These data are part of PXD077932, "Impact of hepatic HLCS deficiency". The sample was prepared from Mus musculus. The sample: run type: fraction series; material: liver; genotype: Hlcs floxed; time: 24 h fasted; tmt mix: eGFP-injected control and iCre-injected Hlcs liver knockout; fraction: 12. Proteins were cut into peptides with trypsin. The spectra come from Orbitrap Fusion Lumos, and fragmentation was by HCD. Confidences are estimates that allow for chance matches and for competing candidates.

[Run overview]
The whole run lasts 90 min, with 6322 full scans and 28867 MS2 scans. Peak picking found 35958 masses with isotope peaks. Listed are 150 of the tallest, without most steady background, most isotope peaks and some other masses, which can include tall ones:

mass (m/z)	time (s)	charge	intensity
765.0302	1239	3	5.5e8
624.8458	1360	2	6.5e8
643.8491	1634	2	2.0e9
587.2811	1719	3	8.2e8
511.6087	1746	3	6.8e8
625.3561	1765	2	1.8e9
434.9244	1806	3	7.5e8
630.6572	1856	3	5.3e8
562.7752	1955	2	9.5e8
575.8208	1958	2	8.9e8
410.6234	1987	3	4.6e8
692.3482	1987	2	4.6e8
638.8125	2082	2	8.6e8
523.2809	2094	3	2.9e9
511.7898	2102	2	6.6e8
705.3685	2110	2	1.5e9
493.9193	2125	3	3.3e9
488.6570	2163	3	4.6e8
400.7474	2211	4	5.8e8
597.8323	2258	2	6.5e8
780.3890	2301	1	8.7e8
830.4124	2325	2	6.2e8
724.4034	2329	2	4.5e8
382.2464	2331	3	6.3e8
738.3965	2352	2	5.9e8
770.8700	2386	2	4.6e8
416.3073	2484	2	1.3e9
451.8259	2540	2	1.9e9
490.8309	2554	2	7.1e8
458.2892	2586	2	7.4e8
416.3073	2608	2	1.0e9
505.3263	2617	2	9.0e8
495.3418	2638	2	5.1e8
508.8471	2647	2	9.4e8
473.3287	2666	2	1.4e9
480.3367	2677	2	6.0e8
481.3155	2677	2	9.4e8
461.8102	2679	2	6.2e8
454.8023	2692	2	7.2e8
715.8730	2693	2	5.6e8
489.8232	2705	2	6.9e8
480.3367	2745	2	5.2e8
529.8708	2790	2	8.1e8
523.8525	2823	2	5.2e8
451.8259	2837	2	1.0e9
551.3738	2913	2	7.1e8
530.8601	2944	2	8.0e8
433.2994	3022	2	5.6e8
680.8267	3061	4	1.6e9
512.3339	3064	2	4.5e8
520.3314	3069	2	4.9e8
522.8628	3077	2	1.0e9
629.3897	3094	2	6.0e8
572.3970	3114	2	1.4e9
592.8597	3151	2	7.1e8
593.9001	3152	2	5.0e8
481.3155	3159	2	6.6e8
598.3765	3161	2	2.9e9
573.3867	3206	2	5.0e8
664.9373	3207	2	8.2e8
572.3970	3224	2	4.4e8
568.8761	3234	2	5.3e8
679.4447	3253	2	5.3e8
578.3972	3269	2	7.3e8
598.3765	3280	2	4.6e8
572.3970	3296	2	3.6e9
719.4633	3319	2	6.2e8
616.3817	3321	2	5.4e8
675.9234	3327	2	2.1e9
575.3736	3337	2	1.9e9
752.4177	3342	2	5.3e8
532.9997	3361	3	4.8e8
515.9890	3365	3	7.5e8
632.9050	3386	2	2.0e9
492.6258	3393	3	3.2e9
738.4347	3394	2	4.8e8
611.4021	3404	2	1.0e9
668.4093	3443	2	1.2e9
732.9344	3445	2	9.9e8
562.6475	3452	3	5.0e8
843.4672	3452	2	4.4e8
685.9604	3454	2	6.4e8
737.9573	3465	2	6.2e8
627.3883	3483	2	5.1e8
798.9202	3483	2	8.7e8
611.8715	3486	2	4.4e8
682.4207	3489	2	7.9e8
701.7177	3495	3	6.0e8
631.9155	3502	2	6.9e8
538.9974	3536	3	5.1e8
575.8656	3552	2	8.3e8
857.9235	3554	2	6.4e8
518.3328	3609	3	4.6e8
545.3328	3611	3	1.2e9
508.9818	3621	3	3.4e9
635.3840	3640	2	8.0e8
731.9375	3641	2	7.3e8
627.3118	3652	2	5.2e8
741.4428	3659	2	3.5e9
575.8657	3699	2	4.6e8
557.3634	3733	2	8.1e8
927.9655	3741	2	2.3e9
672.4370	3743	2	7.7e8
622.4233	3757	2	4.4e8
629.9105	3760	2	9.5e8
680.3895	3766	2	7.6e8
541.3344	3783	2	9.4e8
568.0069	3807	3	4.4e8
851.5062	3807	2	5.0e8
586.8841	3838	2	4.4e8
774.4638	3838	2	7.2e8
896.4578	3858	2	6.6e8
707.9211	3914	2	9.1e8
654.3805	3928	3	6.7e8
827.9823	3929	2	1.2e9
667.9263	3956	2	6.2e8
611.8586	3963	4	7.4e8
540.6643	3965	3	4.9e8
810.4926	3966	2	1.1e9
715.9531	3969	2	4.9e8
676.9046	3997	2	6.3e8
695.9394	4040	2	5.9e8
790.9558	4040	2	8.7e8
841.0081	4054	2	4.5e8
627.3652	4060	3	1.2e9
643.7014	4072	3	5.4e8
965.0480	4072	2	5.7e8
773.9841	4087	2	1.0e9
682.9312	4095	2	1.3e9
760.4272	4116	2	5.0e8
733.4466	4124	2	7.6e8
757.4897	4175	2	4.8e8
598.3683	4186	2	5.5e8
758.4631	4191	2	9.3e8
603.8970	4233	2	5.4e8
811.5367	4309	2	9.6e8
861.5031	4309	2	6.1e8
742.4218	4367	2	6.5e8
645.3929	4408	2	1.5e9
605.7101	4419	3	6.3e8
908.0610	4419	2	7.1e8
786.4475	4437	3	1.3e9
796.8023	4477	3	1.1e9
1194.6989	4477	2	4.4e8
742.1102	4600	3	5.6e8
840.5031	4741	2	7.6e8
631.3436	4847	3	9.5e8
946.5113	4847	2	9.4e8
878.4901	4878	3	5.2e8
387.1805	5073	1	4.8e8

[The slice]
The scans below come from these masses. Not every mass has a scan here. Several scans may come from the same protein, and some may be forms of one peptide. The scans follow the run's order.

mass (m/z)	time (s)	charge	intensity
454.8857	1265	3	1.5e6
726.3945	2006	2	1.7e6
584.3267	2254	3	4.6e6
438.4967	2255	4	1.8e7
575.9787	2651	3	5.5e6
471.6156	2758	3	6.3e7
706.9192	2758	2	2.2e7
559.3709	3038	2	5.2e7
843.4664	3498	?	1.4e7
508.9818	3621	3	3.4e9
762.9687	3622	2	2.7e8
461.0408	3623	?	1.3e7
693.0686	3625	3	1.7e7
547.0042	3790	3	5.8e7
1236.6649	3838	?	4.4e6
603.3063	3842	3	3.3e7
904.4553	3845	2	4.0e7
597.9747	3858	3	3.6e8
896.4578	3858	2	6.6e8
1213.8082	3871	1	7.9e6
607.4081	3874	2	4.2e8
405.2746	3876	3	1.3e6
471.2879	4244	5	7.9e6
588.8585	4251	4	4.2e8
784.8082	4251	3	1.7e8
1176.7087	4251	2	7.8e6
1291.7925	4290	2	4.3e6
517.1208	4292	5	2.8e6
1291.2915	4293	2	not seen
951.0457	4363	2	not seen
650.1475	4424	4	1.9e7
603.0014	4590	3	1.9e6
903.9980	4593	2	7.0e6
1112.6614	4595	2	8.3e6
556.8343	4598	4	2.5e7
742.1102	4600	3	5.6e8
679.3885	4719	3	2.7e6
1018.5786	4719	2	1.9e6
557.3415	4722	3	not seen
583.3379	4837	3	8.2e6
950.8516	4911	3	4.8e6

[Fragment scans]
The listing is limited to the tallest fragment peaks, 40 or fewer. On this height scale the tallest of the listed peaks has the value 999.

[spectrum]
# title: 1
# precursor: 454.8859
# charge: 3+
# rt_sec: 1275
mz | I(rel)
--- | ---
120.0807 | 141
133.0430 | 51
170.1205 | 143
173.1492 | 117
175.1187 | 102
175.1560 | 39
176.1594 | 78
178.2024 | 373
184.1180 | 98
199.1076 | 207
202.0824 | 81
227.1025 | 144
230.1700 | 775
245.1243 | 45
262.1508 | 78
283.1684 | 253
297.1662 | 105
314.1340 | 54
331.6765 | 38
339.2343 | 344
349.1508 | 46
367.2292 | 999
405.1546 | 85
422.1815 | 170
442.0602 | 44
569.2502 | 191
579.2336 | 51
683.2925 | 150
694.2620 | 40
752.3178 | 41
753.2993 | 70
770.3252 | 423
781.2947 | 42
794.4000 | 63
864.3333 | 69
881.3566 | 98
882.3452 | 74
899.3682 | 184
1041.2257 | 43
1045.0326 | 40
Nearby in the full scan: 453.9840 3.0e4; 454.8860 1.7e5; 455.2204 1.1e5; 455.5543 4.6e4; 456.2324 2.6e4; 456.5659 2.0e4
Candidates, best first:
* [+229.1629]-HPESNFC[+57.0215]SR (prob. 0.99)
Assigned peaks: 175.12 is y1, 262.15 is y2, 422.18 is y3, 569.25 is y4, 683.29 is y5, 770.33 is y6, 899.37 is y7, 367.23 is b1, 184.12 is b1^2, 297.17 is b3^2, 794.40 is b5, 245.12 is y2-17, 405.15 is y3-17, 752.32 is y6-18, 753.30 is y6-17, 881.36 is y7-18, 882.35 is y7-17, 331.68 is b4-18^2, 339.23 is a1, 199.11 is PE-28 internal, 202.08 is SN internal, 227.10 is PE internal, 314.13 is PES internal, 349.15 is SNF internal, 120.08 is imm F, 133.04 is imm C(cam), 230.17 is tag ion

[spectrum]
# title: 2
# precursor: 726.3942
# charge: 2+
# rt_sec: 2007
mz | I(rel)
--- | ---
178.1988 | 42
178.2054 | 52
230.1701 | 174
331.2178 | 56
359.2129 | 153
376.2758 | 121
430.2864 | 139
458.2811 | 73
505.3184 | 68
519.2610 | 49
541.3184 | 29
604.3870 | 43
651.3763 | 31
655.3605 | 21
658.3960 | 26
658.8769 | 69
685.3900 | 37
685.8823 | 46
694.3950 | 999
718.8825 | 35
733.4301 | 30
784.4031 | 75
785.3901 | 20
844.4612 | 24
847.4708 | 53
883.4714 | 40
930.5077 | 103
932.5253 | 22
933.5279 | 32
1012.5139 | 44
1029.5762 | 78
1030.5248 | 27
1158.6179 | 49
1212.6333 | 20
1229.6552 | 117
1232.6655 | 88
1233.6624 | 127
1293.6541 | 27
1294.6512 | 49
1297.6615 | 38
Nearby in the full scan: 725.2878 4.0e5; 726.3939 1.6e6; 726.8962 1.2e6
Candidates, best first:
* [+229.1629]-EVM[+15.9949]NEVEK[+229.1629] (prob. 0.99)
Assigned peaks: 376.28 is y1, 505.32 is y2, 604.39 is y3, 733.43 is y4, 847.47 is y5, 359.21 is b1, 458.28 is b2, 930.51 is y6-64, 1029.58 is y7-64, 541.32 is b3-64, 655.36 is b4-64, 784.40 is b5-64, 883.47 is b6-64, 1012.51 is b7-64, 331.22 is a1, 430.29 is a2, 694.40 is prec-64^2, 230.17 is tag ion

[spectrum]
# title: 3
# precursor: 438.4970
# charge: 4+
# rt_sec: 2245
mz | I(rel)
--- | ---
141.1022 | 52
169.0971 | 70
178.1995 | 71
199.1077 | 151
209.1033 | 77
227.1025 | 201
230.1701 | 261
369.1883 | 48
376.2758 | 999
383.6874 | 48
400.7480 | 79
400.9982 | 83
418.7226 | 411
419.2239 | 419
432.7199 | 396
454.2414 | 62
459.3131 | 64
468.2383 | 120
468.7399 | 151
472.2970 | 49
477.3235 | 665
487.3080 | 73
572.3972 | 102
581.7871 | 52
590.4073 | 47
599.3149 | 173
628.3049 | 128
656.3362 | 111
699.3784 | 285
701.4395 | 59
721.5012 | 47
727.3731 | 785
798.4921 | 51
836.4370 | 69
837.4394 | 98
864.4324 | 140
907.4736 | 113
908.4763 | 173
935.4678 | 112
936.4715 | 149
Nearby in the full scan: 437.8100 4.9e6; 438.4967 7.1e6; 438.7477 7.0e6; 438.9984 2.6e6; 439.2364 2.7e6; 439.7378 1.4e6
Candidates, best first:
* VDRLDGAHAPELTK[+229.1629] (prob. 0.99)
Assigned peaks: 376.28 is y1, 477.32 is y2, 590.41 is y3, 599.31 is b5, 656.34 is b6, 727.37 is b7, 864.43 is b8, 432.72 is b8^2, 935.47 is b9, 468.24 is b9^2, 459.31 is y2-18, 572.40 is y3-18, 701.44 is y4-18, 798.49 is y5-18, 699.38 is a7, 836.44 is a8, 907.47 is a9, 141.10 is AP-28 internal, 169.10 is AP internal, 199.11 is PE-28 internal, 209.10 is AH internal, 227.10 is PE internal, 230.17 is tag ion

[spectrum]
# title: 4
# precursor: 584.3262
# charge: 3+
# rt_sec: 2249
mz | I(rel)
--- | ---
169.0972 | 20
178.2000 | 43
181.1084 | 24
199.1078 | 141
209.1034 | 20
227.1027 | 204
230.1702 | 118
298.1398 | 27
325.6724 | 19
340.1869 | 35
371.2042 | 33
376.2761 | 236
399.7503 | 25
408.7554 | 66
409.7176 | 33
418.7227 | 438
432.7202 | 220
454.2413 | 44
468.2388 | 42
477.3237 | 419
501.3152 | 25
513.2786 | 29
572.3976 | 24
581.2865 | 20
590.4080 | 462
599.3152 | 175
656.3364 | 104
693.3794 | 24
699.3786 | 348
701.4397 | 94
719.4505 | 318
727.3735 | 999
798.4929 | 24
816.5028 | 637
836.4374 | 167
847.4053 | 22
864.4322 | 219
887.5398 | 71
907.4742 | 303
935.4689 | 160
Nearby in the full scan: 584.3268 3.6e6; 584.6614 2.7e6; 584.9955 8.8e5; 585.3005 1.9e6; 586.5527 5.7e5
Same neutral mass as scan 3, in a different charge state and at about the same time. Recurring here: scan 3's b7, b8, b8^2, b9, b9^2, y1, y2 and y3.
Candidates, best first:
* VDRLDGAHAPELTK[+229.1629] (prob. 0.99)
Assigned peaks: 376.28 is y1, 477.32 is y2, 590.41 is y3, 719.45 is y4, 816.50 is y5, 408.76 is y5^2, 887.54 is y6, 371.20 is b3, 599.32 is b5, 656.34 is b6, 727.37 is b7, 864.43 is b8, 432.72 is b8^2, 935.47 is b9, 468.24 is b9^2, 581.29 is b11^2, 572.40 is y3-18, 701.44 is y4-18, 798.49 is y5-18, 399.75 is y5-18^2, 847.41 is b8-17, 699.38 is a7, 836.44 is a8, 907.47 is a9, 169.10 is AP internal, 181.11 is AH-28 internal, 199.11 is PE-28 internal, 209.10 is AH internal, 227.10 is PE internal, 298.14 is APE internal, 340.19 is PEL internal, 230.17 is tag ion

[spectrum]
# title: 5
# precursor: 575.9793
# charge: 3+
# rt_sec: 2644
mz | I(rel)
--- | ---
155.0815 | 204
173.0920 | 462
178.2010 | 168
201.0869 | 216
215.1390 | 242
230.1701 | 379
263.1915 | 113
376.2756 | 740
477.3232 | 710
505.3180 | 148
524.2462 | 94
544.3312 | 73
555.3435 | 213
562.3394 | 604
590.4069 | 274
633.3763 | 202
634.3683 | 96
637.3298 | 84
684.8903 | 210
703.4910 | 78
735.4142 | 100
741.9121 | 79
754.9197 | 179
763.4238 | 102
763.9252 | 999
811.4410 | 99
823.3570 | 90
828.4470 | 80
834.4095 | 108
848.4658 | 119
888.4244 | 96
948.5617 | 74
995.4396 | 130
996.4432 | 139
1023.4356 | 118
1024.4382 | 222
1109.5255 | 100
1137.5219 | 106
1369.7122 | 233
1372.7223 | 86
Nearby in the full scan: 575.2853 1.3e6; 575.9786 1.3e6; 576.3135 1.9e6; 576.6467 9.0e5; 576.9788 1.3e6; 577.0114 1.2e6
Candidates, best first:
* AEGTTYRDELLTK[+229.1629] (prob. 0.90)
Assigned peaks: 376.28 is y1, 477.32 is y2, 590.41 is y3, 703.49 is y4, 763.42 is y11^2, 201.09 is b2, 1023.44 is b9, 173.09 is a2, 995.44 is a9, 230.17 is tag ion, 996.44 is a9 13C

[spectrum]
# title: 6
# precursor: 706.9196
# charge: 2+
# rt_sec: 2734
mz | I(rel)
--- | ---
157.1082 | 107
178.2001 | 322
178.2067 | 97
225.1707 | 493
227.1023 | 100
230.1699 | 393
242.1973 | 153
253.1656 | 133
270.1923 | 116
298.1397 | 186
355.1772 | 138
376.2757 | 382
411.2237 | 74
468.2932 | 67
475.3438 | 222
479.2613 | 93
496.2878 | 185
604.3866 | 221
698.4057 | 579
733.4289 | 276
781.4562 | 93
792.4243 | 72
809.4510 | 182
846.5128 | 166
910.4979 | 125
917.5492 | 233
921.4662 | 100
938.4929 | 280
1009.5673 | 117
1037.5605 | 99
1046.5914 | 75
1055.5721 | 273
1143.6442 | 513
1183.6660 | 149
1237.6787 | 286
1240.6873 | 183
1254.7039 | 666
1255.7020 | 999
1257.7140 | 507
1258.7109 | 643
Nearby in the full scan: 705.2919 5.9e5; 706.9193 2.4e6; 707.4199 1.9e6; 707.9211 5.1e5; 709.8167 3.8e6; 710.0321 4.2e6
Candidates, best first:
* RLPEAIEEVK[+229.1629] (prob. 0.99)
Assigned peaks: 376.28 is y1, 475.34 is y2, 604.39 is y3, 733.43 is y4, 846.51 is y5, 917.55 is y6, 1046.59 is y7, 1143.64 is y8, 270.19 is b2, 496.29 is b4, 809.45 is b7, 938.49 is b8, 1037.56 is b9, 253.17 is b2-17, 479.26 is b4-17, 792.42 is b7-17, 921.47 is b8-17, 242.20 is a2, 468.29 is a4, 781.46 is a7, 910.50 is a8, 1009.57 is a9, 698.41 is prec-17^2, 227.10 is PE internal, 298.14 is PEA internal, 411.22 is LPEA internal, 230.17 is tag ion

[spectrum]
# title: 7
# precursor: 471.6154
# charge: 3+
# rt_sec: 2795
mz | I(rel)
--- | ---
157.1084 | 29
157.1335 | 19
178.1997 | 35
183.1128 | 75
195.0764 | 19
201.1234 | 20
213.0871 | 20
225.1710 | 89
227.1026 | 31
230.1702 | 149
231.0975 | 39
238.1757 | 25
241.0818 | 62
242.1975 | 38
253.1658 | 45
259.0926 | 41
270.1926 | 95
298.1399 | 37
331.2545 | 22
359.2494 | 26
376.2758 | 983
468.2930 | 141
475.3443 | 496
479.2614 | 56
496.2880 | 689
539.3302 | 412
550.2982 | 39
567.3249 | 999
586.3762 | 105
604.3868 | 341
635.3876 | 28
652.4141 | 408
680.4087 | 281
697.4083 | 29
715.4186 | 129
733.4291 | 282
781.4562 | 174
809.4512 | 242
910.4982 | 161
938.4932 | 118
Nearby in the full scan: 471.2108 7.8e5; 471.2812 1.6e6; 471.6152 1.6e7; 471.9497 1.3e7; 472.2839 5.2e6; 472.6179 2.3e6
The same neutral mass as scan 6, in a different charge state. Recurring here: scan 6's b2, b4, b7, b8, y1, y2, y3 and y4.
Candidates, best first:
* RLPEAIEEVK[+229.1629] (prob. 0.99)
Assigned peaks: 376.28 is y1, 475.34 is y2, 238.18 is y2^2, 604.39 is y3, 733.43 is y4, 270.19 is b2, 496.29 is b4, 567.32 is b5, 680.41 is b6, 809.45 is b7, 938.49 is b8, 359.25 is y1-17, 586.38 is y3-18, 715.42 is y4-18, 253.17 is b2-17, 479.26 is b4-17, 550.30 is b5-17, 242.20 is a2, 468.29 is a4, 539.33 is a5, 652.41 is a6, 781.46 is a7, 910.50 is a8, 227.10 is PE internal, 231.10 is EE-28 internal, 241.08 is EE-18 internal, 259.09 is EE internal, 298.14 is PEA internal, 230.17 is tag ion

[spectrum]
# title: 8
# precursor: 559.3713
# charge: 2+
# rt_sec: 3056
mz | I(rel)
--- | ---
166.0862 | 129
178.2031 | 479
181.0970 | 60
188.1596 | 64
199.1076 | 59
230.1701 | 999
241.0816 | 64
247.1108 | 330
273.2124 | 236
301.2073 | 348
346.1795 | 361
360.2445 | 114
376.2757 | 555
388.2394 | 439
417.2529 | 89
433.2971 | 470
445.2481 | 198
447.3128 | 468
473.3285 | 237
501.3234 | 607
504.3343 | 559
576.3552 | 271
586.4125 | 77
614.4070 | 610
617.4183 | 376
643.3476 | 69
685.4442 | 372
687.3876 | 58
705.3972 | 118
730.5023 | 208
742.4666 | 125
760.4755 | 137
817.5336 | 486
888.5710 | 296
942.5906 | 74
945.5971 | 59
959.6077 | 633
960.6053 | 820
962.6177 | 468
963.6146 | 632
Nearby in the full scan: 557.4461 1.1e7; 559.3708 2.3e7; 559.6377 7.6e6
Candidates, best first:
* [+229.1629]-ASLLAGK[+229.1629] (prob. 0.99)
Assigned peaks: 376.28 is y1, 433.30 is y2, 504.33 is y3, 617.42 is y4, 730.50 is y5, 817.53 is y6, 301.21 is b1, 388.24 is b2, 501.32 is b3, 614.41 is b4, 685.44 is b5, 742.47 is b6, 273.21 is a1, 360.24 is a2, 473.33 is a3, 586.41 is a4, 230.17 is tag ion

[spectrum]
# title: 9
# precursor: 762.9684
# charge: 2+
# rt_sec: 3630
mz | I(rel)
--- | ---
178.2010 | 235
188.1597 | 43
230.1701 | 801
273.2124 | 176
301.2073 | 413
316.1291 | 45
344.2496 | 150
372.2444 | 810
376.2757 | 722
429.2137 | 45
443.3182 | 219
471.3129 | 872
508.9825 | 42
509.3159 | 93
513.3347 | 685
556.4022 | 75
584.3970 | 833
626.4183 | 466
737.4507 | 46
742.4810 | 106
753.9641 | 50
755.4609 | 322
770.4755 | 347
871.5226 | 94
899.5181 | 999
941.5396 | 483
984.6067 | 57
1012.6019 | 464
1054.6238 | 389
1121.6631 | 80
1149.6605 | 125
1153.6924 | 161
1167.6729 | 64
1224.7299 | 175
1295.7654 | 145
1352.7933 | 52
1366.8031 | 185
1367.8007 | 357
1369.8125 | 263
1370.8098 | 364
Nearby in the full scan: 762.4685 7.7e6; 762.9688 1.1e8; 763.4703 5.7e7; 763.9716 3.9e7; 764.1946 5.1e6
Candidates, best first:
* [+229.1629]-AAVLWELHK[+229.1629] (prob. 0.99)
Assigned peaks: 376.28 is y1, 513.33 is y2, 626.42 is y3, 755.46 is y4, 941.54 is y5, 1054.62 is y6, 1153.69 is y7, 1224.73 is y8, 301.21 is b1, 372.24 is b2, 471.31 is b3, 584.40 is b4, 770.48 is b5, 899.52 is b6, 1012.60 is b7, 1149.66 is b8, 737.45 is y4-18, 273.21 is a1, 344.25 is a2, 443.32 is a3, 556.40 is a4, 742.48 is a5, 871.52 is a6, 984.61 is a7, 1121.66 is a8, 753.96 is prec-18^2, 316.13 is WE internal, 429.21 is LWE internal, 230.17 is tag ion

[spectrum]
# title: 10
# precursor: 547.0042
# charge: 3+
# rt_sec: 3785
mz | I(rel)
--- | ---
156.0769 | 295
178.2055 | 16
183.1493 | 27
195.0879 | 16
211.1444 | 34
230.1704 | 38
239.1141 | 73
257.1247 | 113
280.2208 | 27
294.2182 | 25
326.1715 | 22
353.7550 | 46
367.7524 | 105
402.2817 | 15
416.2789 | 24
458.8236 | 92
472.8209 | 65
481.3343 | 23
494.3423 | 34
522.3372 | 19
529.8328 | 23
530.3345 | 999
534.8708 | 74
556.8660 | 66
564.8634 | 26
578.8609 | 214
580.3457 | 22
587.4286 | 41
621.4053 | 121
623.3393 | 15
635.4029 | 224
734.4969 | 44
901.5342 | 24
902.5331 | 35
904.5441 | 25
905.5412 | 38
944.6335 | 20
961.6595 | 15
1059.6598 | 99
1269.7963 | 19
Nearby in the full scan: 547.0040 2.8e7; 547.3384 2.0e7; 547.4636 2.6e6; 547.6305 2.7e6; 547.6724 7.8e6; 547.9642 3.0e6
Candidates, best first:
* [+229.1629]-K[+229.1629]FPLDPLITH (prob. 0.99)
Assigned peaks: 156.08 is y1, 257.12 is y2, 580.35 is y5, 587.43 is b1, 294.22 is b1^2, 734.50 is b2, 367.75 is b2^2, 416.28 is b3^2, 944.63 is b4, 472.82 is b4^2, 1059.66 is b5, 530.33 is b5^2, 578.86 is b6^2, 1269.80 is b7, 635.40 is b7^2, 239.11 is y2-18, 183.15 is PL-28 internal, 211.14 is PL internal, 326.17 is PLD internal, 230.17 is tag ion

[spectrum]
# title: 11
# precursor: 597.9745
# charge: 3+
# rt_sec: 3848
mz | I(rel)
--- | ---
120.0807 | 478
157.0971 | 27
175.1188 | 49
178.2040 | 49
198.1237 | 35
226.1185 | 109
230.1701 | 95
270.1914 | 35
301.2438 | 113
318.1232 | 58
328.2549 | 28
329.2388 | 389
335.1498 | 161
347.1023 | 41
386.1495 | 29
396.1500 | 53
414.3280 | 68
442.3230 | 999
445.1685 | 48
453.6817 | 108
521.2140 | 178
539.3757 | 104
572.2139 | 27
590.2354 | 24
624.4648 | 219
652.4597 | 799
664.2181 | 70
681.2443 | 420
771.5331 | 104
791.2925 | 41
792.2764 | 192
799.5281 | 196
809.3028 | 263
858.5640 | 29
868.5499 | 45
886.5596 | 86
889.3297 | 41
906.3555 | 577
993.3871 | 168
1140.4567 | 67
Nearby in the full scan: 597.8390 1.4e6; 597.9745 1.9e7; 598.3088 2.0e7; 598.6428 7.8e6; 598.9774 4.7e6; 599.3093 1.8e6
Candidates, best first:
* [+229.1629]-VIPLFSPQC[+57.0215]GEC[+57.0215]R (prob. 0.99)
Assigned peaks: 175.12 is y1, 335.15 is y2, 521.21 is y4, 681.24 is y5, 809.30 is y6, 906.36 is y7, 453.68 is y7^2, 993.39 is y8, 1140.46 is y9, 329.24 is b1, 442.32 is b2, 539.38 is b3, 652.46 is b4, 799.53 is b5, 886.56 is b6, 318.12 is y2-17, 664.22 is y5-17, 791.29 is y6-18, 792.28 is y6-17, 396.15 is y6-18^2, 889.33 is y7-17, 445.17 is y7-17^2, 868.55 is b6-18, 301.24 is a1, 414.33 is a2, 624.46 is a4, 771.53 is a5, 858.56 is a6, 198.12 is PQ-28 internal, 226.12 is PQ internal, 347.10 is C[+57.0215]GE internal, 386.15 is PQC[+57.0215] internal, 572.21 is PQC[+57.0215]GE internal, 120.08 is imm F, 230.17 is tag ion

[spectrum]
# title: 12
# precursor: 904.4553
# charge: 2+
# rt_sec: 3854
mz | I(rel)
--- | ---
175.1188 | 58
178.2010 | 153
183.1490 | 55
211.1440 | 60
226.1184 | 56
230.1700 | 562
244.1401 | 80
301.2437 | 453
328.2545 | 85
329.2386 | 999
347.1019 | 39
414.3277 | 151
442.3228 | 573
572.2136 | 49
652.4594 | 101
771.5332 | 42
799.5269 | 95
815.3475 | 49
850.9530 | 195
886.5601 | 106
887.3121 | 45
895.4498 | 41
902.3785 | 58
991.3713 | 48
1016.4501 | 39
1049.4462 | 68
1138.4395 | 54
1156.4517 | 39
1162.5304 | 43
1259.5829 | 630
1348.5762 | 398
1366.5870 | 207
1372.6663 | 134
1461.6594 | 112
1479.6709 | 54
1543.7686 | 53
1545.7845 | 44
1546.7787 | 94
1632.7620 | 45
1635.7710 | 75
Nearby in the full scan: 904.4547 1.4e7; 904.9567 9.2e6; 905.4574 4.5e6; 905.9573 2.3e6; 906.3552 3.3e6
Against scan 11, this peptide measures about 15.99 Da heavier. Shared peaks include scan 11's b1, b2, b4, b5, b6 and y1. Shifted by that mass: that scan's y9 to 1156.45.
Candidates, best first:
* [+229.1629]-VIPLFSP[+15.9949]QC[+57.0215]GEC[+57.0215]R (prob. 0.70)
Assigned peaks: 175.12 is y1, 1156.45 is y9, 1366.59 is y11, 1479.67 is y12, 329.24 is b1, 442.32 is b2, 652.46 is b4, 799.53 is b5, 886.56 is b6, 991.37 is y8-18, 1138.44 is y9-18, 1348.58 is y11-18, 1461.66 is y12-18, 301.24 is a1, 414.33 is a2, 771.53 is a5, 895.45 is prec-18^2, 183.15 is IP-28 internal, 211.14 is IP internal, 347.10 is C[+57.0215]GE internal, 230.17 is tag ion

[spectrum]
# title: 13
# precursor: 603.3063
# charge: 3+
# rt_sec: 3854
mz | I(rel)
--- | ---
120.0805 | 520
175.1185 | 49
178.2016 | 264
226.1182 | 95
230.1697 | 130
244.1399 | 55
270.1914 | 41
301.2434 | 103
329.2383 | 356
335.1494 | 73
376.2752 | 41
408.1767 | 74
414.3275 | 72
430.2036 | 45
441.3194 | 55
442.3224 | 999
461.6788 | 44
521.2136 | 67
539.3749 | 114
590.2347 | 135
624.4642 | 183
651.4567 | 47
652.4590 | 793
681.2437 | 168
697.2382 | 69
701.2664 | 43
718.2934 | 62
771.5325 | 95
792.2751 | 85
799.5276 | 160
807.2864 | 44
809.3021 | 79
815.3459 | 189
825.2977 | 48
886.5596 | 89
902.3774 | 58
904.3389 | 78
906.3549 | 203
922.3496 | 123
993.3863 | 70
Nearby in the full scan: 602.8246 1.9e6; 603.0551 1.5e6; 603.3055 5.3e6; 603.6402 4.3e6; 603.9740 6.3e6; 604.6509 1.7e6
Against scan 11, the neutral mass is about 16.00 Da heavier. Shared peaks include scan 11's b4, b5, b6, y1, y2, y4, y5 and y6. Moved by the same mass, divided by the ion's charge: scan 11's y7 to 922.35, y7^2 to 461.68.
Candidates, best first:
* [+229.1629]-VIPLFSP[+15.9949]QC[+57.0215]GEC[+57.0215]R (prob. 0.75)
Assigned peaks: 175.12 is y1, 335.15 is y2, 521.21 is y4, 681.24 is y5, 809.30 is y6, 922.35 is y7, 461.68 is y7^2, 329.24 is b1, 442.32 is b2, 539.37 is b3, 652.46 is b4, 799.53 is b5, 886.56 is b6, 792.28 is y6-17, 904.34 is y7-18, 301.24 is a1, 414.33 is a2, 624.46 is a4, 771.53 is a5, 120.08 is imm F, 230.17 is tag ion

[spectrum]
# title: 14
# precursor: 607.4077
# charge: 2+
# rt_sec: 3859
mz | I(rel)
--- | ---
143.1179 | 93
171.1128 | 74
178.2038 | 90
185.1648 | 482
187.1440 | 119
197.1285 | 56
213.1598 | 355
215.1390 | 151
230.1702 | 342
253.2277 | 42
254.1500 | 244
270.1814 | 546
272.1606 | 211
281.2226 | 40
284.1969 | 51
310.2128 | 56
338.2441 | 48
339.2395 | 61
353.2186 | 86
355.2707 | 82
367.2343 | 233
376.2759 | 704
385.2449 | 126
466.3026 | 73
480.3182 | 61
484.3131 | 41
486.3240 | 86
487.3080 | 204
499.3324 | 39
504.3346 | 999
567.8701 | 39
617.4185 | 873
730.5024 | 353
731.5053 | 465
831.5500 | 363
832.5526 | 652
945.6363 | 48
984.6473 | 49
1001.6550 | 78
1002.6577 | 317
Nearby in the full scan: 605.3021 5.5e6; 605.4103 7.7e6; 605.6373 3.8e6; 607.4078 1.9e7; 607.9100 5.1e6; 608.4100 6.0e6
Candidates, best first:
* VLGLTLLQK[+229.1629] (prob. 0.99)
Assigned peaks: 376.28 is y1, 504.33 is y2, 617.42 is y3, 730.50 is y4, 831.55 is y5, 1001.66 is y7, 213.16 is b2, 270.18 is b3, 484.31 is b5, 486.32 is y2-18, 487.31 is y2-17, 466.30 is b5-18, 185.16 is a2, 143.12 is LG-28 internal, 171.11 is LG internal, 187.14 is LT-28 internal, 197.13 is LT-18 internal, 215.14 is LT internal, 254.15 is GLT-18 internal, 272.16 is GLT internal, 284.20 is LGL internal, 385.24 is LGLT internal, 230.17 is tag ion

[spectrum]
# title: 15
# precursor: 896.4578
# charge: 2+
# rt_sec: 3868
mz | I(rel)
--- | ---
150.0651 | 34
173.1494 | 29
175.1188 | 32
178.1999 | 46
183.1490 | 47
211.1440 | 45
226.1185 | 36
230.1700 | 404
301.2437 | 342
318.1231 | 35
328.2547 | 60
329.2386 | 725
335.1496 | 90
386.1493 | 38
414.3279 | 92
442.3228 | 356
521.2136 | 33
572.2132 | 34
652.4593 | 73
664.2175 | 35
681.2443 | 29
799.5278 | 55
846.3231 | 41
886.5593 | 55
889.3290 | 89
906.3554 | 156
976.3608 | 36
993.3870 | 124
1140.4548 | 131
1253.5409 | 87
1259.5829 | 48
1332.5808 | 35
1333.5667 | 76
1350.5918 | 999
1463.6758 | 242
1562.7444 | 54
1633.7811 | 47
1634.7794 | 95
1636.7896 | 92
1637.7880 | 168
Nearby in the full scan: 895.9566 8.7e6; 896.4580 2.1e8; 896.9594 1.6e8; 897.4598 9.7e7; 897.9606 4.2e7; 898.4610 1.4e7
Same neutral mass as scan 11, in a different charge state and at about the same time. The peaks in common include scan 11's b6, y1, y2, y4, y5, y7, y8 and y9.
Candidates, best first:
* [+229.1629]-VIPLFSPQC[+57.0215]GEC[+57.0215]R (prob. 0.99)
Assigned peaks: 175.12 is y1, 335.15 is y2, 521.21 is y4, 681.24 is y5, 906.36 is y7, 993.39 is y8, 1140.45 is y9, 1253.54 is y10, 1350.59 is y11, 1463.68 is y12, 329.24 is b1, 442.32 is b2, 652.46 is b4, 799.53 is b5, 886.56 is b6, 318.12 is y2-17, 664.22 is y5-17, 889.33 is y7-17, 976.36 is y8-17, 1332.58 is y11-18, 1333.57 is y11-17, 301.24 is a1, 414.33 is a2, 183.15 is IP-28 internal, 211.14 is IP internal, 226.12 is PQ internal, 386.15 is PQC[+57.0215] internal, 572.21 is PQC[+57.0215]GE internal, 230.17 is tag ion

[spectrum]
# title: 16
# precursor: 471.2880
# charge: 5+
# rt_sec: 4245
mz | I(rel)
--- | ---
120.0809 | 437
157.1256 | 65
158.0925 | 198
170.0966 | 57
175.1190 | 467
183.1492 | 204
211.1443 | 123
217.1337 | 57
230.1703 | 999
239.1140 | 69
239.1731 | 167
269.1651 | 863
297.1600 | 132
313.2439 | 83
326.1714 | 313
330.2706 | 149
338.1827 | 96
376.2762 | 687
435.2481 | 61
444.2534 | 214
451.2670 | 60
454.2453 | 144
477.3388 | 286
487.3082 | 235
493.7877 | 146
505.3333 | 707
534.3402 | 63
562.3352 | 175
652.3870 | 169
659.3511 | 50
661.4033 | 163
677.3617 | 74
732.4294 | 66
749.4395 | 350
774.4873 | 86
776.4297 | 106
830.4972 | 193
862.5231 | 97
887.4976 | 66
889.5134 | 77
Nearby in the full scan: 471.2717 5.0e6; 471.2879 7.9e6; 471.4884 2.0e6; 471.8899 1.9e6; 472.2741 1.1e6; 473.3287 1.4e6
Candidates, best first:
* K[+229.1629]FPLDPLITHVLPFEK[+229.1629] (prob. 0.85)
Assigned peaks: 376.28 is y1, 652.39 is y3, 749.44 is y4, 862.52 is y5, 505.33 is b2, 830.50 is b5, 487.31 is y2-18, 330.27 is a1, 477.34 is a2, 326.17 is PLD internal, 338.18 is THV internal, 451.27 is ITHV internal, 562.34 is PLITH internal, 661.40 is PLITHV internal, 120.08 is imm F, 230.17 is tag ion

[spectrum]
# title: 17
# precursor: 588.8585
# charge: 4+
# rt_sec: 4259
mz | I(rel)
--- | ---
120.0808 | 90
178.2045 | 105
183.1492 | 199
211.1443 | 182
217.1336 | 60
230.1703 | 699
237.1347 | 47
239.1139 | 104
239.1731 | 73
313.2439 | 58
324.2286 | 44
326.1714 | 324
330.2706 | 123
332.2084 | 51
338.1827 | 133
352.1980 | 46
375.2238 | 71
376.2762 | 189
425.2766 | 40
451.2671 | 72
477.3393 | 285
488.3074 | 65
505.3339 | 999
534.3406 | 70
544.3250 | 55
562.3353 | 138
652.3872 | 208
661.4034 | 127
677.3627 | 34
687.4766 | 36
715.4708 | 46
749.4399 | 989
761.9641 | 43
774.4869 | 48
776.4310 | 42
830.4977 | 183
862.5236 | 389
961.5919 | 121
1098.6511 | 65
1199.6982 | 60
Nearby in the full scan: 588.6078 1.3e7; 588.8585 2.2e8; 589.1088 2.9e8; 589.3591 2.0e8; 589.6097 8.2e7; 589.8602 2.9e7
Same neutral mass as scan 16, in a different charge state and at about the same time. The peaks in common include that scan's b2, b5, y1, y3, y4 and y5.
Candidates, best first:
* K[+229.1629]FPLDPLITHVLPFEK[+229.1629] (prob. 0.85)
* [+229.1629]-KFPLDPLITHVLPFEK[+229.1629] (prob. 0.15)
Assigned peaks, taking the likeliest candidate: 376.28 is y1, 652.39 is y3, 749.44 is y4, 375.22 is y4^2, 862.52 is y5, 961.59 is y6, 1098.65 is y7, 1199.70 is y8, 761.96 is y11^2, 505.33 is b2, 715.47 is b4, 830.50 is b5, 488.31 is b2-17, 330.27 is a1, 477.34 is a2, 687.48 is a4, 183.15 is PL-28 internal, 211.14 is PL internal, 237.13 is HV internal, 239.11 is TH internal, 324.23 is PLI internal, 326.17 is PLD internal, 338.18 is THV internal, 352.20 is ITH internal, 425.28 is PLIT internal, 451.27 is ITHV internal, 562.34 is PLITH internal, 661.40 is PLITHV internal, 120.08 is imm F, 230.17 is tag ion

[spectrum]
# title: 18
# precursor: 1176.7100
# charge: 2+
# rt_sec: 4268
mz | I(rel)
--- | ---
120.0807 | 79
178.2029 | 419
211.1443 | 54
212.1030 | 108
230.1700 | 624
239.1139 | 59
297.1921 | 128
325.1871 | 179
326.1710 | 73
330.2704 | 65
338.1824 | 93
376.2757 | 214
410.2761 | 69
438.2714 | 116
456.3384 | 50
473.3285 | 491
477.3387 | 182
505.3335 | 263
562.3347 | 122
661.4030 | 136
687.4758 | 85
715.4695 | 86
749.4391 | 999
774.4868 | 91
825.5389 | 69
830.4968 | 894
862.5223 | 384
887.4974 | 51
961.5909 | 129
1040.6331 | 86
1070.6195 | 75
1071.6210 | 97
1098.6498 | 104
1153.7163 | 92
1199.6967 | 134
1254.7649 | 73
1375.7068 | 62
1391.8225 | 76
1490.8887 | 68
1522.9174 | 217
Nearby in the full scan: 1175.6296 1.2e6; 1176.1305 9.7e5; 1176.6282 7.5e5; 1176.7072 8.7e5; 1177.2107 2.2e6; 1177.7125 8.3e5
Same neutral mass as scan 17, in a different charge state and at about the same time. The peaks in common include scan 17's b4, b5, y1, y4, y5, y6, y7 and y8.
Candidates, best first:
* K[+229.1629]FPLDPLITHVLPFEK[+229.1629] (prob. 0.95)
Assigned peaks: 376.28 is y1, 749.44 is y4, 862.52 is y5, 961.59 is y6, 1098.65 is y7, 1199.70 is y8, 1522.92 is y11, 505.33 is b2, 715.47 is b4, 830.50 is b5, 1040.63 is b7, 1153.72 is b8, 1254.76 is b9, 1391.82 is b10, 1490.89 is b11, 330.27 is a1, 477.34 is a2, 687.48 is a4, 211.14 is PL internal, 239.11 is TH internal, 326.17 is PLD internal, 338.18 is THV internal, 562.33 is PLITH internal, 661.40 is PLITHV internal, 120.08 is imm F, 230.17 is tag ion

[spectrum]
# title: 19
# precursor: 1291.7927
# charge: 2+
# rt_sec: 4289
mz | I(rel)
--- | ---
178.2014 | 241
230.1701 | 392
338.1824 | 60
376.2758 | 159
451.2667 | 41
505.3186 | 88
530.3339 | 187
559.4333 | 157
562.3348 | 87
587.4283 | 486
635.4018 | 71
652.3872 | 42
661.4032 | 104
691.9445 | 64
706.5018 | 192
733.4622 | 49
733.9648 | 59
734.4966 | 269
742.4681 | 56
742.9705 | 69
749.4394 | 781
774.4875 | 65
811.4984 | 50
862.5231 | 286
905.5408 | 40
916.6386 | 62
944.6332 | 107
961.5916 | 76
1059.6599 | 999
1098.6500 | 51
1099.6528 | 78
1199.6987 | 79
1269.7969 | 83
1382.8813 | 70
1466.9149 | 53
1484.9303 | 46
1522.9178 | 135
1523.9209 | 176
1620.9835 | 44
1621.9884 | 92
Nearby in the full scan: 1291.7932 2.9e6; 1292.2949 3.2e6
Candidates, best first:
* [+229.1629]-K[+229.1629]FPLDPLITHVLPFEK[+229.1629] isolated at M+1 (prob. 0.99)
Assigned peaks: 376.28 is y1, 505.32 is y2, 652.39 is y3, 749.44 is y4, 862.52 is y5, 961.59 is y6, 1098.65 is y7, 1199.70 is y8, 1522.92 is y11, 587.43 is b1, 734.50 is b2, 944.63 is b4, 1059.66 is b5, 1269.80 is b7, 1382.88 is b8, 691.94 is b8^2, 742.47 is b9^2, 1620.98 is b10, 1466.91 is b9-17, 733.46 is b9-18^2, 559.43 is a1, 706.50 is a2, 916.64 is a4, 338.18 is THV internal, 451.27 is ITHV internal, 562.33 is PLITH internal, 661.40 is PLITHV internal, 230.17 is tag ion, 733.96 is b9-18^2 13C, 742.97 is b9^2 13C, 1099.65 is y7 13C, 1523.92 is y11 13C, 1621.99 is b10 13C

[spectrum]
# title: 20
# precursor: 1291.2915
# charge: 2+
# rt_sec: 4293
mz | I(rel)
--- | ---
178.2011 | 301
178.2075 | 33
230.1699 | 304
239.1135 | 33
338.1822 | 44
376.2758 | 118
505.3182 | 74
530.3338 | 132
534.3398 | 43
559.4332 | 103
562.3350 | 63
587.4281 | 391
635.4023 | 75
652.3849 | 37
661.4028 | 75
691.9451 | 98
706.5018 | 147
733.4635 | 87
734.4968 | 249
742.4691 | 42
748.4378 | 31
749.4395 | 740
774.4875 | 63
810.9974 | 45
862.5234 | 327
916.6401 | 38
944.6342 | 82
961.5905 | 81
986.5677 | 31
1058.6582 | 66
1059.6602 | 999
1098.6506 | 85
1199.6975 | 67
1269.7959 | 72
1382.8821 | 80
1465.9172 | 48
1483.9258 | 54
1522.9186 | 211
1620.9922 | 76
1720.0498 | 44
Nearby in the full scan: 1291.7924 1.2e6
Relative to scan 18, this peptide measures about 229.16 Da heavier. Recurring here: that scan's y1, y4, y5, y6, y7, y8 and y11. Shifted by that mass: that scan's b2 to 734.50, b4 to 944.63, b5 to 1059.66, b7 to 1269.80, b8 to 1382.88.
Candidates, best first:
* [+229.1629]-K[+229.1629]FPLDPLITHVLPFEK[+229.1629] (prob. 0.99)
Assigned peaks: 376.28 is y1, 505.32 is y2, 652.38 is y3, 749.44 is y4, 862.52 is y5, 961.59 is y6, 1098.65 is y7, 1199.70 is y8, 1522.92 is y11, 587.43 is b1, 734.50 is b2, 944.63 is b4, 1059.66 is b5, 1269.80 is b7, 1382.88 is b8, 691.95 is b8^2, 1483.93 is b9, 742.47 is b9^2, 1620.99 is b10, 811.00 is b10^2, 1720.05 is b11, 1465.92 is b9-18, 733.46 is b9-18^2, 559.43 is a1, 706.50 is a2, 916.64 is a4, 239.11 is TH internal, 338.18 is THV internal, 562.34 is PLITH internal, 661.40 is PLITHV internal, 230.17 is tag ion

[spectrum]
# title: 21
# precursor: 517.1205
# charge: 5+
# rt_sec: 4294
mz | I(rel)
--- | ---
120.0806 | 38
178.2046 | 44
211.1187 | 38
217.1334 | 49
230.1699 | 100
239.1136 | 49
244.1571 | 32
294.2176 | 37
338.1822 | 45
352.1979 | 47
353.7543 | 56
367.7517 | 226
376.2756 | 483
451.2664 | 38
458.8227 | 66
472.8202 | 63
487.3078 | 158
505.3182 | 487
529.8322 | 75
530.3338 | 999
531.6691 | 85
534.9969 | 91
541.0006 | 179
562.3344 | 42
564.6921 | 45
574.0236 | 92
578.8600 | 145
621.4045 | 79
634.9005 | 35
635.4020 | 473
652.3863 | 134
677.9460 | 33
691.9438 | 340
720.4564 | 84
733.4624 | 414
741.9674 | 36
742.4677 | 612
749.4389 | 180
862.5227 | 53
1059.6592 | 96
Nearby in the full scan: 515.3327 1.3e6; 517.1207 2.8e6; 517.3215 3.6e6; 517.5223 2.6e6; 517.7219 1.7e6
Same neutral mass as scan 20, in a different charge state and at about the same time. Recurring here: scan 20's b5, b8^2, b9^2, y1, y2, y3, y4 and y5.
Candidates, best first:
* [+229.1629]-K[+229.1629]FPLDPLITHVLPFEK[+229.1629] (prob. 0.99)
Assigned peaks: 376.28 is y1, 505.32 is y2, 652.39 is y3, 749.44 is y4, 862.52 is y5, 294.22 is b1^2, 367.75 is b2^2, 472.82 is b4^2, 1059.66 is b5, 530.33 is b5^2, 578.86 is b6^2, 635.40 is b7^2, 691.94 is b8^2, 742.47 is b9^2, 541.00 is b10^3, 574.02 is b11^3, 487.31 is y2-18, 244.16 is y2-18^2, 733.46 is b9-18^2, 211.12 is TH-28 internal, 239.11 is TH internal, 338.18 is THV internal, 352.20 is ITH internal, 451.27 is ITHV internal, 562.33 is PLITH internal, 120.08 is imm F, 230.17 is tag ion

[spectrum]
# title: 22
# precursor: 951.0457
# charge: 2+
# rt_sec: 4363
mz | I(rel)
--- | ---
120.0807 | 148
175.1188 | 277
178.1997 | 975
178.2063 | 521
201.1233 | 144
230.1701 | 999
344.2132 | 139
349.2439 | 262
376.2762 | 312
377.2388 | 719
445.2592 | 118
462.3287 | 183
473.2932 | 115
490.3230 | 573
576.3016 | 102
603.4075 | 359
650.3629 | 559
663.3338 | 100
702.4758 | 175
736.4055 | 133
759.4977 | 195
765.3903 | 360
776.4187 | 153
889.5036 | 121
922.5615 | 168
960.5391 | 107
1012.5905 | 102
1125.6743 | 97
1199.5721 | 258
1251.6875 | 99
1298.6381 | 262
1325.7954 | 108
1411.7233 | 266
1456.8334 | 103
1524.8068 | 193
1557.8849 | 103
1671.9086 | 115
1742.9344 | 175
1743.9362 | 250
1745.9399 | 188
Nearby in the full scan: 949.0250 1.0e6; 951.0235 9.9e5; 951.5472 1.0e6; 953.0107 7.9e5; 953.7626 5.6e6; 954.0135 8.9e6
Candidates, best first:
* [+229.1629]-NTMSLLAANNLLAGLR (prob. 0.99)
Assigned peaks: 175.12 is y1, 1012.59 is y10, 1125.67 is y11, 1325.80 is y13, 1456.83 is y14, 1557.88 is y15, 344.21 is b1, 445.26 is b2, 576.30 is b3, 663.33 is b4, 776.42 is b5, 889.50 is b6, 960.54 is b7, 230.17 is tag ion

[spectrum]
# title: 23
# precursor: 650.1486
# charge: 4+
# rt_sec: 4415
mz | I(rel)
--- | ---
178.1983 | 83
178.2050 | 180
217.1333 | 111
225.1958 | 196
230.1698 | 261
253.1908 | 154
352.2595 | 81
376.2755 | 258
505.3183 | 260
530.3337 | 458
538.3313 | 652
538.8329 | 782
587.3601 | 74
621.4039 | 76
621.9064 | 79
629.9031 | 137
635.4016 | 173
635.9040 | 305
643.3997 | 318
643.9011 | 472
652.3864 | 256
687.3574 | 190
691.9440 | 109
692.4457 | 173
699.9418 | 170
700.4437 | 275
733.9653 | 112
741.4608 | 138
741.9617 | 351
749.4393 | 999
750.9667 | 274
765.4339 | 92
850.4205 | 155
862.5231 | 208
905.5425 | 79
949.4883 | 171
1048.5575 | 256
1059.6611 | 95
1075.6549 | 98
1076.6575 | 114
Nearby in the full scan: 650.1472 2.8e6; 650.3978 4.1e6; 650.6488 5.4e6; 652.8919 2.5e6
Candidates, best first:
* [+229.1629]-K[+229.1629]FPLDPLITH[+15.9949]VLPFEK[+229.1629] (prob. 0.25)
* [+229.1629]-K[+229.1629]FP[+15.9949]LDPLITHVLPFEK[+229.1629] (prob. 0.25)
* [+229.1629]-K[+229.1629]FPLDP[+15.9949]LITHVLPFEK[+229.1629] (prob. 0.20)
Assigned peaks, taking the likeliest candidate: 376.28 is y1, 505.32 is y2, 652.39 is y3, 749.44 is y4, 862.52 is y5, 1059.66 is b5, 530.33 is b5^2, 635.40 is b7^2, 691.94 is b8^2, 230.17 is tag ion, 692.45 is b8^2 13C

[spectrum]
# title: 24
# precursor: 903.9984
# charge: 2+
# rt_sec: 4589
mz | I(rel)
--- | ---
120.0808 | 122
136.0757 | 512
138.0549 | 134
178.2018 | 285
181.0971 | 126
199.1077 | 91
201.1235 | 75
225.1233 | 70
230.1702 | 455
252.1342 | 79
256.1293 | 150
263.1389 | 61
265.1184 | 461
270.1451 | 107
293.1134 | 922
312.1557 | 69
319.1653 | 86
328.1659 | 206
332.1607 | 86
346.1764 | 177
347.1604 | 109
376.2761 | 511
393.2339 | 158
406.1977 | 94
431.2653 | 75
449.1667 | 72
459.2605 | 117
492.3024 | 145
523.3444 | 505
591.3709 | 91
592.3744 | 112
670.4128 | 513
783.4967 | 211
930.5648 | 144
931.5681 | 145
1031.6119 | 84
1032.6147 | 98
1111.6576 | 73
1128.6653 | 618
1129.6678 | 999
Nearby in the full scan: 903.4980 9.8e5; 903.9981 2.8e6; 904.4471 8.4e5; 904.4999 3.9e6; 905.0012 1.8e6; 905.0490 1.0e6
Candidates, best first:
* YEISSVPTFLFFK[+229.1629] (prob. 0.99)
Assigned peaks: 376.28 is y1, 523.34 is y2, 670.41 is y3, 783.50 is y4, 930.56 is y5, 1031.61 is y6, 1128.67 is y7, 293.11 is b2, 406.20 is b3, 265.12 is a2, 181.10 is PT-18 internal, 199.11 is PT internal, 201.12 is IS internal, 328.17 is PTF-18 internal, 346.18 is PTF internal, 459.26 is PTFL internal, 120.08 is imm F, 136.08 is imm Y, 230.17 is tag ion, 931.57 is y5 13C, 1032.61 is y6 13C

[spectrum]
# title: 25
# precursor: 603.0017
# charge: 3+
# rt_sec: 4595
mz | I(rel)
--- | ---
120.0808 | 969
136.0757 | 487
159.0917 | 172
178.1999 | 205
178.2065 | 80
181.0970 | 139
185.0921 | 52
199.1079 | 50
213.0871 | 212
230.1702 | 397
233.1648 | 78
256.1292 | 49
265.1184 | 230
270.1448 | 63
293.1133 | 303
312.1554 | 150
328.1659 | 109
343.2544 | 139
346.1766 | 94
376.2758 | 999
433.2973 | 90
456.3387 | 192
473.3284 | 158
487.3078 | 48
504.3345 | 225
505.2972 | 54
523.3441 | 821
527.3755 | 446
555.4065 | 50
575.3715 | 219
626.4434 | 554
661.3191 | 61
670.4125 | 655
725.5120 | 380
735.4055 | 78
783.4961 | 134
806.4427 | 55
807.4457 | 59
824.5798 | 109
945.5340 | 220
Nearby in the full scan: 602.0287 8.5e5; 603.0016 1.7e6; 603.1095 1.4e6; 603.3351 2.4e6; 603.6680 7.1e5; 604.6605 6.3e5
The same neutral mass as scan 24, at another charge and at about the same time. Shared peaks include that scan's b2, y1, y2, y3 and y4.
Candidates, best first:
* YEISSVPTFLFFK[+229.1629] (prob. 0.85)
Assigned peaks: 376.28 is y1, 523.34 is y2, 670.41 is y3, 783.50 is y4, 293.11 is b2, 661.32 is b6-18, 265.12 is a2, 181.10 is PT-18 internal, 199.11 is PT internal, 328.17 is PTF-18 internal, 346.18 is PTF internal, 120.08 is imm F, 136.08 is imm Y, 230.17 is tag ion

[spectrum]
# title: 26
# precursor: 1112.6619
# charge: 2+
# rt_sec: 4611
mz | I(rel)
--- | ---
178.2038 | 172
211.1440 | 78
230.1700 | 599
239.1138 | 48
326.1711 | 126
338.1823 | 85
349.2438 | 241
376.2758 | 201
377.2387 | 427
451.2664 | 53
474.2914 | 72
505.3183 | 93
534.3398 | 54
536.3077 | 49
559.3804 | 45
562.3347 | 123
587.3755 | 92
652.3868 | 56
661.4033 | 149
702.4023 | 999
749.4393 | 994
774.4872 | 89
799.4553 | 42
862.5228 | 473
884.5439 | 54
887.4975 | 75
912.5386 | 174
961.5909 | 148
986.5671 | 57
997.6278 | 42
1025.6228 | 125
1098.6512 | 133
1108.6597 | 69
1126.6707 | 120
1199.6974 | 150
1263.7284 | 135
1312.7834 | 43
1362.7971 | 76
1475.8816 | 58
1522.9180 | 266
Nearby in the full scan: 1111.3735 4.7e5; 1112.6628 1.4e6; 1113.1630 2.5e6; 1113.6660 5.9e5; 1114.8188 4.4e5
Relative to scan 16, the neutral mass is about 128.09 Da lighter. The peaks in common include that scan's y1, y3, y4 and y5. Shifted by that mass: that scan's b2 to 377.24 (b1 here), b5 to 702.40 (b4 here).
Candidates, best first:
* [+229.1629]-FPLDPLITHVLPFEK[+229.1629] (prob. 0.99)
Assigned peaks: 376.28 is y1, 505.32 is y2, 652.39 is y3, 749.44 is y4, 862.52 is y5, 961.59 is y6, 1098.65 is y7, 1199.70 is y8, 1312.78 is y9, 1522.92 is y11, 377.24 is b1, 474.29 is b2, 587.38 is b3, 702.40 is b4, 799.46 is b5, 912.54 is b6, 1025.62 is b7, 1126.67 is b8, 1263.73 is b9, 1362.80 is b10, 1475.88 is b11, 1108.66 is b8-18, 349.24 is a1, 559.38 is a3, 884.54 is a6, 997.63 is a7, 211.14 is PL internal, 239.11 is TH internal, 326.17 is PLD internal, 338.18 is THV internal, 451.27 is ITHV internal, 536.31 is PLDPL internal, 562.33 is PLITH internal, 661.40 is PLITHV internal, 230.17 is tag ion

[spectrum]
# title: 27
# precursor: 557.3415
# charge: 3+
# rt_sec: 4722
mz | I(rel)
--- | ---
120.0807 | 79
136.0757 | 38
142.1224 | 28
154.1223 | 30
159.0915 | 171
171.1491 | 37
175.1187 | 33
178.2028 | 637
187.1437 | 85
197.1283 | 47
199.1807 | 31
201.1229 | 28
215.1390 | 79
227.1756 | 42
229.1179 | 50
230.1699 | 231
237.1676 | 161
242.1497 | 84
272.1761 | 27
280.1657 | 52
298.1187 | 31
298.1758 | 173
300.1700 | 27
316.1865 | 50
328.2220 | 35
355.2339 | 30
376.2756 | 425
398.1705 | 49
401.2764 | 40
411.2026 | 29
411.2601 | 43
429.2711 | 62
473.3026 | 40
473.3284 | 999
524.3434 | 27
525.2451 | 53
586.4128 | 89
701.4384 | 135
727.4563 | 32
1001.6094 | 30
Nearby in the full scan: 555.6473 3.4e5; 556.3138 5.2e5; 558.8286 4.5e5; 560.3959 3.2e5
Candidates, best first:
* ITTLLQWLDLPK[+229.1629] (prob. 0.99)
Assigned peaks: 376.28 is y1, 473.33 is y2, 237.17 is y2^2, 586.41 is y3, 701.44 is y4, 215.14 is b2, 316.19 is b3, 429.27 is b4, 197.13 is b2-18, 298.18 is b3-18, 411.26 is b4-18, 524.34 is b5-18, 187.14 is a2, 401.28 is a4, 199.18 is LL-28 internal, 201.12 is LD-28 internal, 227.18 is LL internal, 229.12 is LD internal, 242.15 is LQ internal, 272.18 is WL-28 internal, 300.17 is WL internal, 328.22 is TLL internal, 355.23 is LLQ internal, 159.09 is imm W, 230.17 is tag ion

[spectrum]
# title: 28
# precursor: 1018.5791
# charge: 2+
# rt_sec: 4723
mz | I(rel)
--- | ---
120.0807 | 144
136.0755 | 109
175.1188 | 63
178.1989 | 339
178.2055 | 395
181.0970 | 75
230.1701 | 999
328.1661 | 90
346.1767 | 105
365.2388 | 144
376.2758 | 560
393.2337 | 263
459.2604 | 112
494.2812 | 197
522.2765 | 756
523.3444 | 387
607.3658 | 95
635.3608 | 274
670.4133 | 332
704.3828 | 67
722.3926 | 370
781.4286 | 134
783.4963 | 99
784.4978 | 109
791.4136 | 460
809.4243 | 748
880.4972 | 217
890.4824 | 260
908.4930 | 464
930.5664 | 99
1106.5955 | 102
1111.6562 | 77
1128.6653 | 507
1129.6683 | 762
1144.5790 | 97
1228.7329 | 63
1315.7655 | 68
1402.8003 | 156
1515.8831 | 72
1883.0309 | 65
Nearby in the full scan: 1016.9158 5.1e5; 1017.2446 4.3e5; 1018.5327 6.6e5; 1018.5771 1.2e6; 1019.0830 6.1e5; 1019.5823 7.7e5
Against scan 25, this peptide measures about 229.16 Da heavier. Shared peaks include that scan's y1, y2, y3 and y4. Shifted by that mass: that scan's b2 to 522.28.
Candidates, best first:
* [+229.1629]-YEISSVPTFLFFK[+229.1629] (prob. 0.99)
Assigned peaks: 376.28 is y1, 523.34 is y2, 670.41 is y3, 783.50 is y4, 930.57 is y5, 1128.67 is y7, 393.23 is b1, 522.28 is b2, 635.36 is b3, 722.39 is b4, 809.42 is b5, 908.49 is b6, 1106.60 is b8, 704.38 is b4-18, 791.41 is b5-18, 890.48 is b6-18, 365.24 is a1, 494.28 is a2, 607.37 is a3, 781.43 is a5, 880.50 is a6, 328.17 is PTF-18 internal, 346.18 is PTF internal, 459.26 is PTFL internal, 120.08 is imm F, 136.08 is imm Y, 230.17 is tag ion

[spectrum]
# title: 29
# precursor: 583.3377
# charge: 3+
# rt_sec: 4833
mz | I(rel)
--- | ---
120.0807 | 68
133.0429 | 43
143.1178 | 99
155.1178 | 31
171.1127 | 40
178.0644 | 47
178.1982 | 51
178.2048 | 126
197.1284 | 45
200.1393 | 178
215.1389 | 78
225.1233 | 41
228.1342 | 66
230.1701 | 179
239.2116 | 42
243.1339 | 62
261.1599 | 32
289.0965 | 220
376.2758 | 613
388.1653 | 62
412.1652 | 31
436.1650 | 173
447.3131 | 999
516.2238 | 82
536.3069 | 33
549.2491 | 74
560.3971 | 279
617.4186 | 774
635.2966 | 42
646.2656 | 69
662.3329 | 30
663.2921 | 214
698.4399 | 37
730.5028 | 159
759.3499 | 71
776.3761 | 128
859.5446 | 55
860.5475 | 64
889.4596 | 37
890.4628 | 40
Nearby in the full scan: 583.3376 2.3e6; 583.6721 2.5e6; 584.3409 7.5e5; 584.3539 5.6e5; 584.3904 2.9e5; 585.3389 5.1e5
Candidates, best first:
* NIC[+57.0215]QFLIEIGLAK[+229.1629] (prob. 0.99)
Assigned peaks: 376.28 is y1, 447.31 is y2, 560.40 is y3, 617.42 is y4, 730.50 is y5, 859.54 is y6, 228.13 is b2, 388.17 is b3, 516.22 is b4, 663.29 is b5, 776.38 is b6, 889.46 is b7, 646.27 is b5-17, 759.35 is b6-17, 200.14 is a2, 635.30 is a5, 143.12 is IG-28 internal, 171.11 is IG internal, 215.14 is IE-28 internal, 225.12 is IE-18 internal, 243.13 is IE internal, 261.16 is FL internal, 289.10 is C[+57.0215]Q internal, 436.17 is C[+57.0215]QF internal, 549.25 is IC[+57.0215]QF internal, 120.08 is imm F, 133.04 is imm C(cam), 230.17 is tag ion, 890.46 is b7 13C

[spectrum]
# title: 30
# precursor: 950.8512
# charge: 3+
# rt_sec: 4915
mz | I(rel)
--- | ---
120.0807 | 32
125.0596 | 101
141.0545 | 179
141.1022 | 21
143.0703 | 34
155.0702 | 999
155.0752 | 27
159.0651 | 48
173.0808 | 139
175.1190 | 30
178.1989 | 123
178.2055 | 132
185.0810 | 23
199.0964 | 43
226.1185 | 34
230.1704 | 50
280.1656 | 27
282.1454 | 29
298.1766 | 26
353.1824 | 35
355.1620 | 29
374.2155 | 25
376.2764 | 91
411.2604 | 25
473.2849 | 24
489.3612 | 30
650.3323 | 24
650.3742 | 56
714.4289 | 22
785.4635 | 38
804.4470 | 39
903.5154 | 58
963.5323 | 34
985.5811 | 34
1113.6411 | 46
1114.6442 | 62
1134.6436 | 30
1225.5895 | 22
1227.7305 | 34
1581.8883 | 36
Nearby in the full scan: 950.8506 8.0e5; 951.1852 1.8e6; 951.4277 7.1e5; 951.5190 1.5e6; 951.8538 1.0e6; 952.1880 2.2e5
Candidates, best first:
* [+229.1629]-VGYTPGVLTDATAELAVSLLLTTC[+57.0215]R (prob. 0.90)
Assigned peaks: 175.12 is y1, 650.33 is y5, 963.53 is y8, 650.37 is b4, 804.45 is b6, 903.52 is b7, 230.17 is tag ion

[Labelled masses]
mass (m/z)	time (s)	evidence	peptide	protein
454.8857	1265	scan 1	[+229.1629]-HPESNFC[+57.0215]SR	Adh1
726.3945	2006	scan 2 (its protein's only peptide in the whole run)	[+229.1629]-EVM[+15.9949]NEVEK[+229.1629]	Slk (rests on one peptide)
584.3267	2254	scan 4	VDRLDGAHAPELTK[+229.1629]	Glrx3
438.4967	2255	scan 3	VDRLDGAHAPELTK[+229.1629]	Glrx3
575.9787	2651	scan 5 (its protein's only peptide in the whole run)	AEGTTYRDELLTK[+229.1629]	Ap3d1 (rests on one peptide)
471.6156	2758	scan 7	RLPEAIEEVK[+229.1629]	Grhpr
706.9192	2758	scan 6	RLPEAIEEVK[+229.1629]	Grhpr
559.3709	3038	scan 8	[+229.1629]-ASLLAGK[+229.1629]	Acot1 (or a close relative)
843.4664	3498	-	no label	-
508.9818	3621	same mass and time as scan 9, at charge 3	[+229.1629]-AAVLWELHK[+229.1629]	Adh1
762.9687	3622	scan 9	[+229.1629]-AAVLWELHK[+229.1629]	Adh1
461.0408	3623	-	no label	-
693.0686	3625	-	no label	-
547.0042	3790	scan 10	[+229.1629]-K[+229.1629]FPLDPLITH	Adh1
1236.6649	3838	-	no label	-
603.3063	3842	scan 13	[+229.1629]-VIPLFSP[+15.9949]QC[+57.0215]GEC[+57.0215]R (uncertain)	Adh1, if the peptide is right
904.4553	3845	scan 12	[+229.1629]-VIPLFSP[+15.9949]QC[+57.0215]GEC[+57.0215]R (uncertain)	Adh1, if the peptide is right
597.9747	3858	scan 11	[+229.1629]-VIPLFSPQC[+57.0215]GEC[+57.0215]R	Adh1
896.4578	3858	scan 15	[+229.1629]-VIPLFSPQC[+57.0215]GEC[+57.0215]R	Adh1
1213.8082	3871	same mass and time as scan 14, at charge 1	VLGLTLLQK[+229.1629]	Glo1
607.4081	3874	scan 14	VLGLTLLQK[+229.1629]	Glo1
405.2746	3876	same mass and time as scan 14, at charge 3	VLGLTLLQK[+229.1629]	Glo1
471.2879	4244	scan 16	K[+229.1629]FPLDPLITHVLPFEK[+229.1629]	Adh1
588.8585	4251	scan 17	K[+229.1629]FPLDPLITHVLPFEK[+229.1629] (site uncertain)	Adh1
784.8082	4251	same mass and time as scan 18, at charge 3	K[+229.1629]FPLDPLITHVLPFEK[+229.1629]	Adh1
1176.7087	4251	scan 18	K[+229.1629]FPLDPLITHVLPFEK[+229.1629]	Adh1
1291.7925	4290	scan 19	[+229.1629]-K[+229.1629]FPLDPLITHVLPFEK[+229.1629] isolated at M+1	Adh1
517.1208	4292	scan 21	[+229.1629]-K[+229.1629]FPLDPLITHVLPFEK[+229.1629]	Adh1
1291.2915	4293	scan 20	[+229.1629]-K[+229.1629]FPLDPLITHVLPFEK[+229.1629]	Adh1
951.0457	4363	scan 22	[+229.1629]-NTMSLLAANNLLAGLR	Grhpr
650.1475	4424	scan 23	[+229.1629]-K[+229.1629]FPLDPLITH[+15.9949]VLPFEK[+229.1629] (only a guess)	Adh1, if the peptide is right
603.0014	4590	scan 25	YEISSVPTFLFFK[+229.1629]	Glrx3
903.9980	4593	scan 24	YEISSVPTFLFFK[+229.1629]	Glrx3
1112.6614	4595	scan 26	[+229.1629]-FPLDPLITHVLPFEK[+229.1629]	Adh1
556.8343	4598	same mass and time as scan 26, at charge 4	[+229.1629]-FPLDPLITHVLPFEK[+229.1629]	Adh1
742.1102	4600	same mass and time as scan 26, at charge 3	[+229.1629]-FPLDPLITHVLPFEK[+229.1629]	Adh1
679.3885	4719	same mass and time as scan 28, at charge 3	[+229.1629]-YEISSVPTFLFFK[+229.1629]	Glrx3
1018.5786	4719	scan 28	[+229.1629]-YEISSVPTFLFFK[+229.1629]	Glrx3
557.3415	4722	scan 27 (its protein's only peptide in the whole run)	ITTLLQWLDLPK[+229.1629]	Enpp3 (rests on one peptide)
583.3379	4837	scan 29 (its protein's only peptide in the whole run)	NIC[+57.0215]QFLIEIGLAK[+229.1629]	Eif1 (rests on one peptide)
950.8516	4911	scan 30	[+229.1629]-VGYTPGVLTDATAELAVSLLLTTC[+57.0215]R	Grhpr

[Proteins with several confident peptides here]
- Scans 1, 9, 10, 11, 15, 16, 17, 18, 19, 20, 21 and 26: 6 peptides of Alcohol dehydrogenase 1 (Adh1, P00329). These scans cover residues 12-20, 90-102, 106-114 and 340-355 of its 375 residues. Scans 12, 13 and 23 may belong here too.
- Scans 3, 4, 24, 25 and 28: 2 peptides of Glutaredoxin-3 (Glrx3, Q9CQM9). These scans cover residues 82-94 and 99-112 of its 337 residues.
- Scans 6, 7, 22 and 30: 3 peptides of Glyoxylate reductase/hydroxypyruvate reductase (Grhpr, Q91Z53). These scans cover residues 100-134 and 303-318 of its 328 residues.